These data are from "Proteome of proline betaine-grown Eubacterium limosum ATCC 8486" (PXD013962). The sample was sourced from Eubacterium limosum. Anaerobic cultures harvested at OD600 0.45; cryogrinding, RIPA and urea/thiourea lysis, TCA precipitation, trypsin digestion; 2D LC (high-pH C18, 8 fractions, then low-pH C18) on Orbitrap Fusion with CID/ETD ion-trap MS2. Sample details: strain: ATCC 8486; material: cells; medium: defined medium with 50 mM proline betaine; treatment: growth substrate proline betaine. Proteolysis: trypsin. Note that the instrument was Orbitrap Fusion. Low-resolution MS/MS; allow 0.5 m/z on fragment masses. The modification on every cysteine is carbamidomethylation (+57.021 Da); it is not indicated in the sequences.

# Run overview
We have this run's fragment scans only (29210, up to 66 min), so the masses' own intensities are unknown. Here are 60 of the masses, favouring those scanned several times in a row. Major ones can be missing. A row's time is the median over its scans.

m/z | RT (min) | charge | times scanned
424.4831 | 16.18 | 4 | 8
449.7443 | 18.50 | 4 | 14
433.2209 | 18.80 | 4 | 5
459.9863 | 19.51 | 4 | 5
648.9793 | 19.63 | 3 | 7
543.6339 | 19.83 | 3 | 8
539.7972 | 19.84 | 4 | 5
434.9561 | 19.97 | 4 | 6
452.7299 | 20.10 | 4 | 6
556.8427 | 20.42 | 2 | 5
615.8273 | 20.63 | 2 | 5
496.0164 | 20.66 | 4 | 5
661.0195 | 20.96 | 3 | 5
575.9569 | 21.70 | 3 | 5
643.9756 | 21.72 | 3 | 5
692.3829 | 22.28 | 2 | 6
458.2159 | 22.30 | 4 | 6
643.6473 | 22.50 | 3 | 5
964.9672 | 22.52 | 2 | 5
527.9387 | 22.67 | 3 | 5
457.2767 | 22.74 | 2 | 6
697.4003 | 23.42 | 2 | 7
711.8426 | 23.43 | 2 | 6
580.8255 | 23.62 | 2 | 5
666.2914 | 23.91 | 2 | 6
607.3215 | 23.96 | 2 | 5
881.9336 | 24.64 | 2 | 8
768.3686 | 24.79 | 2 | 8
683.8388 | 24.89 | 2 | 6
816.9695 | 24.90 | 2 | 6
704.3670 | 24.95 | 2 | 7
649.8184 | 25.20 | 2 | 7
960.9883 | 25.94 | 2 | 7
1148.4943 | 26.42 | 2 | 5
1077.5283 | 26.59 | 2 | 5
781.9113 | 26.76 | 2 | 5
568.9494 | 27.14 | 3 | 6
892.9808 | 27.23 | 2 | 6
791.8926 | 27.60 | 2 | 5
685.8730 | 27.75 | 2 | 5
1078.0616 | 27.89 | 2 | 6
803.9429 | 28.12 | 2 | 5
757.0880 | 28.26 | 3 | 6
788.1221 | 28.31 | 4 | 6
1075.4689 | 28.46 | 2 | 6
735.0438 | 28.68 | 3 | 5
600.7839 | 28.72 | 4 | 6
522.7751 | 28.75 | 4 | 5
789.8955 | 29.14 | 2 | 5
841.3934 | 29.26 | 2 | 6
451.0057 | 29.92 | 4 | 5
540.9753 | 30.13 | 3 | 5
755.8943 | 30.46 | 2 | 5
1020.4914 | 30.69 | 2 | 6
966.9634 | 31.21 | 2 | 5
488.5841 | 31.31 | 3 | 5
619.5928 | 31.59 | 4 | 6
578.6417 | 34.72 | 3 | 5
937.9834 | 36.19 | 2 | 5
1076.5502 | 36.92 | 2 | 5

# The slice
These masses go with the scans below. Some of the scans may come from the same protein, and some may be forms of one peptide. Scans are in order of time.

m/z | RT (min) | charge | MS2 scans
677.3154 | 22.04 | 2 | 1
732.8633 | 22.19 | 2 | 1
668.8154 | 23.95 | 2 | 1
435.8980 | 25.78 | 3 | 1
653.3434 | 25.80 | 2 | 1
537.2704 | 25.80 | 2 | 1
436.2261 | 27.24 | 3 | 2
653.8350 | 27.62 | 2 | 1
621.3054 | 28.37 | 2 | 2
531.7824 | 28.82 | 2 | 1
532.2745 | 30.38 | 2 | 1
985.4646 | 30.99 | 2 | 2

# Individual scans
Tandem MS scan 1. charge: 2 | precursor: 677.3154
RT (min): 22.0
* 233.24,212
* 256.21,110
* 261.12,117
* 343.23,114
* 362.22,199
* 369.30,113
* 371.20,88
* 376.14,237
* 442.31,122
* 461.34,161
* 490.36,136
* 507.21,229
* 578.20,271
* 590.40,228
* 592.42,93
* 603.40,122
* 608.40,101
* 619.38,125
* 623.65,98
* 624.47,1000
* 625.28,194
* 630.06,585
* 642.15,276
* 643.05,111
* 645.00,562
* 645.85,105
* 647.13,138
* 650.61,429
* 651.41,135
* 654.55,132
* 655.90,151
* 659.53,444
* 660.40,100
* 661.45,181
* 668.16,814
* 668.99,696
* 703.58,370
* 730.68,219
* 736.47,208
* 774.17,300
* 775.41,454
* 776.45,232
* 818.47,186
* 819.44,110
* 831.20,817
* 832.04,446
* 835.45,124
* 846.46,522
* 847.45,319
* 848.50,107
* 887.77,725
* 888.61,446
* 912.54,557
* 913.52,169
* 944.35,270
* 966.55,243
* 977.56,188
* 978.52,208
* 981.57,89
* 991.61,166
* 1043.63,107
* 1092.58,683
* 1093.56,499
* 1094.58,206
Peak identities: 362.22 = y4 | 461.34 = y5 +V | 590.40 = y6 +E | 661.45 = y7 +A | 775.41 = y8 +N | 846.46 = y9 +A | 977.56 = y10 +M | 1092.58 = y11 +D | 603.40 = y12^2 +I | 261.12 = b2 +M(+15.99)I | 376.14 = b3 +D | 507.21 = b4 +M | 578.20 = b5 +A | 233.24 = a2 | 668.16 = p-H2O^2 | 776.45 = y8+i | 847.45 = y9+i | 1093.56 = y11+i
Candidate: M(+15.99)IDMANAEVGSAK selected as M+1
ID confidence: 0.99

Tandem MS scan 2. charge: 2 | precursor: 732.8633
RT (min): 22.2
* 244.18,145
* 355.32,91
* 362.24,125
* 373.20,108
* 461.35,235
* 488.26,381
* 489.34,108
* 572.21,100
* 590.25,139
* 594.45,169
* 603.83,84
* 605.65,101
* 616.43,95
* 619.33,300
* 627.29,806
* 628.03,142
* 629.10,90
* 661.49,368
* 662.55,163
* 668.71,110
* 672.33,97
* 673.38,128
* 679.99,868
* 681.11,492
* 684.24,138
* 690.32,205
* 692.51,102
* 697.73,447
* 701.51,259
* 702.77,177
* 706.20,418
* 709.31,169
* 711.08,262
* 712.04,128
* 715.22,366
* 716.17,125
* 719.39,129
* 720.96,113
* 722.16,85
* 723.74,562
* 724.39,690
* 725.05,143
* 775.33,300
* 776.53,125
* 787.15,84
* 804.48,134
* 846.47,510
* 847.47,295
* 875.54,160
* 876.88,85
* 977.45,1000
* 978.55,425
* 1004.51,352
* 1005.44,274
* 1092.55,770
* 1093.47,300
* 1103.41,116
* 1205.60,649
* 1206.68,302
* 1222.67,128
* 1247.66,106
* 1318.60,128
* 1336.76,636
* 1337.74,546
Peak identities: 362.24 = y4 | 461.35 = y5 +V | 590.25 = y6 +E | 661.49 = y7 +A | 775.33 = y8 +N | 846.47 = y9 +A | 977.45 = y10 +M | 1092.55 = y11 +D | 1205.60 = y12 +I | 1336.76 = y13 +M | 373.20 = b3 +KMI | 488.26 = b4 +D | 619.33 = b5 +M | 690.32 = b6 +A | 804.48 = b7 +N | 875.54 = b8 +A | 1004.51 = b9 +E | 1103.41 = b10 +V | 1247.66 = b12 +GS | 1318.60 = b13 +A | 355.32 = b3-H2O | 672.33 = b6-H2O | 673.38 = b6-NH3 | 723.74 = p-H2O^2 | 489.34 = b4+i | 662.55 = y7+i | 847.47 = y9+i | 978.55 = y10+i | 1005.44 = b9+i | 1093.47 = y11+i | 1206.68 = y12+i | 1337.74 = y13+i
Candidate: KMIDMANAEVGSAK
ID confidence: 0.99

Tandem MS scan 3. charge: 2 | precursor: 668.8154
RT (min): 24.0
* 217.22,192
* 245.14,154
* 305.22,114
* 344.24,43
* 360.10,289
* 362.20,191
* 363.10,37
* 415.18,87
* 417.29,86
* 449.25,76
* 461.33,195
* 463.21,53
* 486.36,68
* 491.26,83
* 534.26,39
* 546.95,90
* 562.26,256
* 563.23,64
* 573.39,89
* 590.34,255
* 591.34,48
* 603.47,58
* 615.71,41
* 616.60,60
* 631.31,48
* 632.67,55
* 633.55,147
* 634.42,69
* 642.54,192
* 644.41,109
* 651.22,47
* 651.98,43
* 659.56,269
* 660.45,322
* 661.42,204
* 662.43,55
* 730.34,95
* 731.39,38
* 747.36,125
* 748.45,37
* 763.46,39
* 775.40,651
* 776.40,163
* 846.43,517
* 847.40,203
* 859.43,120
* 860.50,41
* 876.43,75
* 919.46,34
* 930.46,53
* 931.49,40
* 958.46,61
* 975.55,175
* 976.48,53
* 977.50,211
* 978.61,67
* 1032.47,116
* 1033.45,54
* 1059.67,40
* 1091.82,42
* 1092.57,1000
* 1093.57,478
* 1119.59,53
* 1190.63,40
Relative to scan 2, the neutral mass is about 128.10 Da lighter. Recurring here: scan 2's y4, y5, y6, y7, y8, y9, y10 and y11. Moved by the same mass: scan 2's b3 to 245.14 (b2 here), b4 to 360.10 (b3 here), b5 to 491.26 (b4 here), b6 to 562.26 (b5 here), b8 to 747.36 (b7 here).
Peak identities: 305.22 = y3 +SAK | 362.20 = y4 +G | 461.33 = y5 +V | 590.34 = y6 +E | 661.42 = y7 +A | 775.40 = y8 +N | 846.43 = y9 +A | 977.50 = y10 +M | 1092.57 = y11 +D | 546.95 = y11^2 | 603.47 = y12^2 +I | 245.14 = b2 +MI | 360.10 = b3 +D | 491.26 = b4 +M | 562.26 = b5 +A | 747.36 = b7 +NA | 876.43 = b8 +E | 975.55 = b9 +V | 1032.47 = b10 +G | 1119.59 = b11 +S | 1190.63 = b12 +A | 344.24 = y4-H2O | 573.39 = y6-NH3 | 644.41 = y7-NH3 | 730.34 = b7-NH3 | 859.43 = b8-NH3 | 958.46 = b9-NH3 | 217.22 = a2 | 463.21 = a4 | 534.26 = a5 | 363.10 = y4+i | 563.23 = b5+i | 591.34 = y6+i | 662.43 = y7+i | 731.39 = b7-NH3+i | 748.45 = b7+i | 776.40 = y8+i | 847.40 = y9+i | 860.50 = b8-NH3+i | 976.48 = b9+i | 978.61 = y10+i | 1033.45 = b10+i | 1093.57 = y11+i
Candidate: MIDMANAEVGSAK
ID confidence: 0.99

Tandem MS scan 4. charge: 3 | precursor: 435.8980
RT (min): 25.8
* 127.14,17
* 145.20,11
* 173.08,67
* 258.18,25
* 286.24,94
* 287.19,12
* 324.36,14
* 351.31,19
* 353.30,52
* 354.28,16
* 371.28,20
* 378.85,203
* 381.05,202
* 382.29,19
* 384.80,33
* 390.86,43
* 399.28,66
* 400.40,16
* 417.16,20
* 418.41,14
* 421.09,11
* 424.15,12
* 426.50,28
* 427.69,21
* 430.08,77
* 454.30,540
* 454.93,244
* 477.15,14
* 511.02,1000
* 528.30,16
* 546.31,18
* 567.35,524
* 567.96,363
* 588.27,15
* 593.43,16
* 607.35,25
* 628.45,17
Peak identities: 381.05 = y6^2 | 454.30 = y7^2 +F | 511.02 = y8^2 +L | 567.35 = y9^2 +I | 417.16 = y10^3 +D | 173.08 = b2 +GD | 286.24 = b3 +I | 399.28 = b4 +L | 258.18 = a3 | 430.08 = p-H2O^3 | 400.40 = b4+i
Candidate: GDILFINDRDK
ID confidence: 0.99

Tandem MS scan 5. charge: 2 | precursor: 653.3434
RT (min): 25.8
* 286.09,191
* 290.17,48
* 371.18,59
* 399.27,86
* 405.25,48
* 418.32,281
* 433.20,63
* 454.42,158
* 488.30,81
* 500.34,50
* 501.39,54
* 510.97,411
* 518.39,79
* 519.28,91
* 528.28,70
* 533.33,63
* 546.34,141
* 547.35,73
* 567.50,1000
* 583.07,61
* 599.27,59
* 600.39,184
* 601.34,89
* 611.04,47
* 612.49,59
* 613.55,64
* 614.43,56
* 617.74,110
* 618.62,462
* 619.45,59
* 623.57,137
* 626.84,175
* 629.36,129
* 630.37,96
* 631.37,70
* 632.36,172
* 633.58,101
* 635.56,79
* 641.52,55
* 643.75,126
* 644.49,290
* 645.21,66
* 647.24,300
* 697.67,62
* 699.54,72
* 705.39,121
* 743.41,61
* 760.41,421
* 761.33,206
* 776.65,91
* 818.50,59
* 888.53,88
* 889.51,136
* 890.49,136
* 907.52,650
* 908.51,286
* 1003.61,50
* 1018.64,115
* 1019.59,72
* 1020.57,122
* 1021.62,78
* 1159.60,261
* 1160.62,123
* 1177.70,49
The same neutral mass as scan 4, in a different charge state and at about the same time. Recurring here: that scan's b3, b4, y7^2, y8^2 and y9^2.
Peak identities: 418.32 = y3 +RDK | 533.33 = y4 +D | 647.24 = y5 +N | 760.41 = y6 +I | 907.52 = y7 +F | 454.42 = y7^2 | 1020.57 = y8 +L | 510.97 = y8^2 | 567.50 = y9^2 +I | 286.09 = b3 +GDI | 399.27 = b4 +L | 546.34 = b5 +F | 888.53 = b8 +IND | 1159.60 = b10 +RD | 629.36 = y5-H2O | 743.41 = y6-NH3 | 889.51 = y7-H2O | 1003.61 = y8-NH3 | 528.28 = b5-H2O | 641.52 = b6-H2O | 371.18 = a4 | 518.39 = a5 | 644.49 = p-H2O^2 | 761.33 = y6+i | 908.51 = y7+i | 1021.62 = y8+i | 1160.62 = b10+i
Candidate: GDILFINDRDK
ID confidence: 0.99

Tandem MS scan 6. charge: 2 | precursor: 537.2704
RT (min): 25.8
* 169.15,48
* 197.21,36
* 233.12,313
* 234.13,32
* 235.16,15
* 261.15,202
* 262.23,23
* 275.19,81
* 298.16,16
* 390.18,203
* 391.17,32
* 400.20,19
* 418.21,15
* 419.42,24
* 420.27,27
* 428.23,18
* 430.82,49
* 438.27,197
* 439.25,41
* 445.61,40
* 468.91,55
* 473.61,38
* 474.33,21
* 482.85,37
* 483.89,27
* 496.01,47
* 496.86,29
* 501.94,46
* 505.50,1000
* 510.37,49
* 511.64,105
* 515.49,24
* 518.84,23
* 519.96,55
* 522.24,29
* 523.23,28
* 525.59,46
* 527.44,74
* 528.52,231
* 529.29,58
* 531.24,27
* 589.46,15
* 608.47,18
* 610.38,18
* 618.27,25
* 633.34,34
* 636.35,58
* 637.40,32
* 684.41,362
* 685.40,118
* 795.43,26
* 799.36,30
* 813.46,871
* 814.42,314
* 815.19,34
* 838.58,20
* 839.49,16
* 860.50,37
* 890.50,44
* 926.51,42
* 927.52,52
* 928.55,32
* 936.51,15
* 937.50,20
Peak identities: 275.19 = y3 +GAK | 438.27 = y4 +Y | 684.41 = y6 +FV | 813.46 = y7 +E | 926.51 = y8 +I | 261.15 = b2 +M(+15.99)I | 390.18 = b3 +E | 636.35 = b5 +FV | 799.36 = b6 +Y | 927.52 = b8 +GA | 420.27 = y4-H2O | 795.43 = y7-H2O | 618.27 = b5-H2O | 233.12 = a2 | 528.52 = p-H2O^2 | 391.17 = b3+i | 439.25 = y4+i | 637.40 = b5+i | 685.40 = y6+i | 814.42 = y7+i | 928.55 = b8+i
Candidate: M(+15.99)IEFVYGAK
ID confidence: 0.99

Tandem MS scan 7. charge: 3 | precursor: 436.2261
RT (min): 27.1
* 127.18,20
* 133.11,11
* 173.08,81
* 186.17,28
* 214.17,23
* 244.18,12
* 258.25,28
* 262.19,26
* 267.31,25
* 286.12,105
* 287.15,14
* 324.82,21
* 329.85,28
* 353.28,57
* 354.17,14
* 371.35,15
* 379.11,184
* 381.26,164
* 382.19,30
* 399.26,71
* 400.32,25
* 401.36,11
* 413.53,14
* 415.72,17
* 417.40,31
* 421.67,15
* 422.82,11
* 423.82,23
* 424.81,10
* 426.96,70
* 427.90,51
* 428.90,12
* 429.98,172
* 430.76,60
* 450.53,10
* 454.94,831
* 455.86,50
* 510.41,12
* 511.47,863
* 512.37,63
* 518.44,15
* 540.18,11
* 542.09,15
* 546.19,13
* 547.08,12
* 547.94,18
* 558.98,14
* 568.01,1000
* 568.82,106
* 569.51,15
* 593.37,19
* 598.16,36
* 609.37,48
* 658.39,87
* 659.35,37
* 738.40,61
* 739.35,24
Against scan 4, this peptide measures about 0.98 Da heavier. Shared peaks include that scan's b2, b3, b4 and y8^2.
Peak identities: 262.19 = y2 +DK | 267.31 = y4^2 +DR | 324.82 = y5^2 +N(+0.98) | 454.94 = y7^2 +FI | 511.47 = y8^2 +L | 568.01 = y9^2 +I | 173.08 = b2 +GD | 286.12 = b3 +I | 399.26 = b4 +L | 379.11 = y9^3 or b7-H2O^2 | 381.26 = y6^2 or b4-H2O
Candidate: GDILFIN(+0.98)DRDK
ID confidence: 0.95

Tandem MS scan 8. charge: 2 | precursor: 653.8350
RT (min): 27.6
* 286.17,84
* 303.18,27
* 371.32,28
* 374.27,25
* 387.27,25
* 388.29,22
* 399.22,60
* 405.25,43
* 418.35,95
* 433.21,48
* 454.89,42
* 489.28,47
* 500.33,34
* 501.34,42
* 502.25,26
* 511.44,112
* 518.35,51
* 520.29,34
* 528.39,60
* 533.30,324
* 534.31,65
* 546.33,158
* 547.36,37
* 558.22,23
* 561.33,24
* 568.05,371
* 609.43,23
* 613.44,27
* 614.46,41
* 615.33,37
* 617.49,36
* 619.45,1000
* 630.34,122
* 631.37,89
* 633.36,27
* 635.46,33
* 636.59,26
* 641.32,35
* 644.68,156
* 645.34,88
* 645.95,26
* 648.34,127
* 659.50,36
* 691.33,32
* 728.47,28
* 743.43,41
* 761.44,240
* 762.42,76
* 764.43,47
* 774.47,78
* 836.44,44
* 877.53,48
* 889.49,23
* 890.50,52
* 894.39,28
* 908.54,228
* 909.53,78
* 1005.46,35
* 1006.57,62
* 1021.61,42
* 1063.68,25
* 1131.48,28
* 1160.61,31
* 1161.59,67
The same neutral mass as scan 7, at another charge and at about the same time. Shared peaks include that scan's b3, b4, y8^2 and y9^2.
Peak identities: 418.35 = y3 +RDK | 533.30 = y4 +D | 648.34 = y5 +N(+0.98) | 761.44 = y6 +I | 908.54 = y7 +F | 1021.61 = y8 +L | 511.44 = y8^2 | 568.05 = y9^2 +I | 286.17 = b3 +GDI | 399.22 = b4 +L | 546.33 = b5 +F | 659.50 = b6 +I | 774.47 = b7 +N(+0.98) | 889.49 = b8 +D | 1160.61 = b10 +RD | 630.34 = y5-H2O | 743.43 = y6-H2O | 890.50 = y7-H2O | 528.39 = b5-H2O | 641.32 = b6-H2O | 371.32 = a4 | 518.35 = a5 | 644.68 = p-H2O^2 | 534.31 = y4+i | 547.36 = b5+i | 762.42 = y6+i | 909.53 = y7+i
Candidate: GDILFIN(+0.98)DRDK
ID confidence: 0.99

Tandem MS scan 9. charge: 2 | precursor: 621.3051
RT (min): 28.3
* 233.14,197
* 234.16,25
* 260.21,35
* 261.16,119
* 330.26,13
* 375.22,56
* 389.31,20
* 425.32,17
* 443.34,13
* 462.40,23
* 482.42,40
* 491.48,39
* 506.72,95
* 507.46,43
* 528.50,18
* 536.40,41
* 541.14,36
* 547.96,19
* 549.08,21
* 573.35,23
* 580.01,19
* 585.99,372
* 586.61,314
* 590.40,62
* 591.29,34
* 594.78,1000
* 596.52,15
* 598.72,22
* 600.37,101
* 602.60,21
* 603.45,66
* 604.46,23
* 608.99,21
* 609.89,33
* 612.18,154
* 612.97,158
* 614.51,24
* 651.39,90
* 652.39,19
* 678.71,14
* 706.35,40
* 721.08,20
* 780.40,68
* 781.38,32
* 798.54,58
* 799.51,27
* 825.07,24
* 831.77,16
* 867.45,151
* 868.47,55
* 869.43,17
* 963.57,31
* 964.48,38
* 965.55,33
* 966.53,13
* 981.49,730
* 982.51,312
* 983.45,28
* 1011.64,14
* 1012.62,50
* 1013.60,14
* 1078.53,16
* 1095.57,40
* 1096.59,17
Peak identities: 260.21 = y2 +IK | 389.31 = y3 +E | 536.40 = y4 +F | 651.39 = y5 +D | 780.40 = y6 +E | 867.45 = y7 +S | 981.49 = y8 +N | 261.16 = b2 +FI | 375.22 = b3 +N | 462.40 = b4 +S | 591.29 = b5 +E | 706.35 = b6 +D | 1095.57 = b9 +FEI | 963.57 = y8-H2O | 573.35 = b5-H2O | 233.14 = a2 | 612.18 = p-H2O^2 | 652.39 = y5+i | 781.38 = y6+i | 868.47 = y7+i | 1096.59 = b9+i
Candidate: FINSEDFEIK
ID confidence: 0.99

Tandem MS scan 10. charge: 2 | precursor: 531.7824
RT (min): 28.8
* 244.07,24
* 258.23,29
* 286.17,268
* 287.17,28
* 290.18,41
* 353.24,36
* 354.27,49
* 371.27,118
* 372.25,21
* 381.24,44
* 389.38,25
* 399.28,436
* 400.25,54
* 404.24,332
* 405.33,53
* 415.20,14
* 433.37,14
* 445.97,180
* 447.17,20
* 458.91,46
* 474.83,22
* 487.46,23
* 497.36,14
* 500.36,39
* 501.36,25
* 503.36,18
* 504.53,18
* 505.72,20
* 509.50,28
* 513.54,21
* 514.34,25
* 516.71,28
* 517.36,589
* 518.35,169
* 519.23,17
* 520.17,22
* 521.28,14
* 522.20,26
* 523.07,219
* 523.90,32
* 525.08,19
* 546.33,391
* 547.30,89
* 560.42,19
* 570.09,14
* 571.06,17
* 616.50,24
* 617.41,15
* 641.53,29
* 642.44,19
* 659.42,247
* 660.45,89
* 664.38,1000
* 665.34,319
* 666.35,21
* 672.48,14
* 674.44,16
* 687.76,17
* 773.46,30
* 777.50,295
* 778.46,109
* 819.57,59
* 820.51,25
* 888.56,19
Compared with scan 4, this peptide measures about 243.12 Da lighter. Shared peaks include that scan's b3 and b4. Moved by the same mass, divided by the ion's charge: scan 4's y8^2 to 389.38 (y6^2 here), y9^2 to 445.97 (y7^2 here).
Peak identities: 290.18 = y2 +DR | 404.24 = y3 +N | 517.36 = y4 +I | 664.38 = y5 +F | 777.50 = y6 +L | 389.38 = y6^2 | 445.97 = y7^2 +I | 286.17 = b3 +GDI | 399.28 = b4 +L | 546.33 = b5 +F | 659.42 = b6 +I | 773.46 = b7 +N | 500.36 = y4-NH3 | 381.24 = b4-H2O | 258.23 = a3 | 371.27 = a4 | 523.07 = p-H2O^2 | 400.25 = b4+i | 405.33 = y3+i | 518.35 = y4+i | 547.30 = b5+i | 660.45 = b6+i | 665.34 = y5+i | 778.46 = y6+i
Candidate: GDILFINDR
ID confidence: 0.99

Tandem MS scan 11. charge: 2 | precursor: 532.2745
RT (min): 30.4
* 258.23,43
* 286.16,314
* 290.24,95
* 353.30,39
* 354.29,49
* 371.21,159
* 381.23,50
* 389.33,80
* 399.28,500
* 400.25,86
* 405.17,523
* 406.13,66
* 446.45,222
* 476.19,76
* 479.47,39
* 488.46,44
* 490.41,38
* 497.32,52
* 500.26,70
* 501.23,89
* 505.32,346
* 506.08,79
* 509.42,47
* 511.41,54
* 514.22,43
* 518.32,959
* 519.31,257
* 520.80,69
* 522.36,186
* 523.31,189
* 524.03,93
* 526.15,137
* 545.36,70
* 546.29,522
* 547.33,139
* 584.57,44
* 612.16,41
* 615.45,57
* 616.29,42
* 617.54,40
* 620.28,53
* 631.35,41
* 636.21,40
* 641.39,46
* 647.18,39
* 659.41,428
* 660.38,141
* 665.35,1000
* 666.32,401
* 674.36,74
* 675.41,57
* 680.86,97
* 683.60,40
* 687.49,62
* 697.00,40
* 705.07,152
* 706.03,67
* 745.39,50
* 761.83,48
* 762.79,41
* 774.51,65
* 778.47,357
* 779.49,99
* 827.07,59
Relative to scan 10, this peptide measures about 0.98 Da heavier. The peaks in common include scan 10's b3, b4, b5, b6, y2 and y7^2.
Peak identities: 290.24 = y2 +DR | 405.17 = y3 +N(+0.98) | 518.32 = y4 +I | 665.35 = y5 +F | 778.47 = y6 +L | 446.45 = y7^2 +I | 286.16 = b3 +GDI | 399.28 = b4 +L | 546.29 = b5 +F | 659.41 = b6 +I | 774.51 = b7 +N(+0.98) | 500.26 = y4-H2O | 501.23 = y4-NH3 | 381.23 = b4-H2O | 641.39 = b6-H2O | 258.23 = a3 | 371.21 = a4 | 523.31 = p-H2O^2 | 400.25 = b4+i | 406.13 = y3+i | 519.31 = y4+i | 547.33 = b5+i | 660.38 = b6+i | 666.32 = y5+i | 779.49 = y6+i
Candidate: GDILFIN(+0.98)DR
ID confidence: 0.98

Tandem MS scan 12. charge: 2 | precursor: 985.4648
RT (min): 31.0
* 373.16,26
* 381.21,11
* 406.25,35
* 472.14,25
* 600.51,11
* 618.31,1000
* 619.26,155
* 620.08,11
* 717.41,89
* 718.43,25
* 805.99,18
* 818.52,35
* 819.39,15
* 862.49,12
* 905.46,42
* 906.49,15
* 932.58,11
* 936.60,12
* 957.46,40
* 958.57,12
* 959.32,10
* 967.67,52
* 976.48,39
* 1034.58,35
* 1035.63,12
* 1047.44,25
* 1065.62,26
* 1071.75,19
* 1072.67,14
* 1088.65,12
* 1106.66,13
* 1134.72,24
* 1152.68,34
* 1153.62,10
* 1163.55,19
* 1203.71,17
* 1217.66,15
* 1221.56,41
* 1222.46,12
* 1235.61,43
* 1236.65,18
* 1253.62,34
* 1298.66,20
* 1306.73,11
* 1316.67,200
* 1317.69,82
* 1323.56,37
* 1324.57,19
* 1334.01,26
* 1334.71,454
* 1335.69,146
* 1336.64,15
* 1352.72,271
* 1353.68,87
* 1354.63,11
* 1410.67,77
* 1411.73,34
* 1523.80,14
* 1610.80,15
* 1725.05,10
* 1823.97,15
Peak identities: 406.25 = y3 +CVK | 618.31 = y5 +PD | 717.41 = y6 +V | 818.52 = y7 +T | 905.46 = y8 +S | 1034.58 = y9 +E | 1323.56 = y11 +CE | 1410.67 = y12 +S | 1065.62 = b9 | 1152.68 = b10 +S | 1253.62 = b11 +T | 1352.72 = b12 +V | 1047.44 = b9-H2O | 1134.72 = b10-H2O | 1235.61 = b11-H2O | 1334.71 = b12-H2O | 976.48 = p-H2O^2 | 619.26 = y5+i | 718.43 = y6+i | 819.39 = y7+i | 906.49 = y8+i | 1035.63 = y9+i | 1153.62 = b10+i | 1236.65 = b11-H2O+i | 1324.57 = y11+i | 1335.69 = b12-H2O+i | 1353.68 = b12+i | 1411.73 = y12+i
Candidate: FVLSLSCEESTVPDCVK
ID confidence: 0.99

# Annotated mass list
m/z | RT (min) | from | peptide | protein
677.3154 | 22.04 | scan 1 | M(+15.99)IDMANAEVGSAK selected as M+1 | Uncharacterized protein (A0A0U2MHS1)
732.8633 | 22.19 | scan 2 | KMIDMANAEVGSAK | Uncharacterized protein (A0A0U2MHS1)
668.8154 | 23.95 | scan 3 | MIDMANAEVGSAK | Uncharacterized protein (A0A0U2MHS1)
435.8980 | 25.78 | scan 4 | GDILFINDRDK | Uncharacterized protein (A0A0U2MHS1)
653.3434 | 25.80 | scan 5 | GDILFINDRDK | Uncharacterized protein (A0A0U2MHS1)
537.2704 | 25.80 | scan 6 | M(+15.99)IEFVYGAK | Uncharacterized protein (A0A0U2MHS1)
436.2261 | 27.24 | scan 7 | GDILFIN(+0.98)DRDK | Uncharacterized protein (A0A0U2MHS1)
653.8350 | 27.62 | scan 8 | GDILFIN(+0.98)DRDK | Uncharacterized protein (A0A0U2MHS1)
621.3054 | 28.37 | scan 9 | FINSEDFEIK | Uncharacterized protein (A0A0U2MHS1)
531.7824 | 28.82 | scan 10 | GDILFINDR | Uncharacterized protein (A0A0U2MHS1)
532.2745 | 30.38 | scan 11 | GDILFIN(+0.98)DR | Uncharacterized protein (A0A0U2MHS1)
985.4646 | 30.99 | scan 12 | FVLSLSCEESTVPDCVK | Uncharacterized protein (A0A0U2MHS1)

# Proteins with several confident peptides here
- Scans 1, 2, 3, 4, 5, 6, 7, 8, 9, 10, 11 and 12: 7 peptides of Uncharacterized protein (B2M23_07925, A0A0U2MHS1). These scans cover residues 1-9, 16-40, 51-60 and 117-133 of its 136 residues.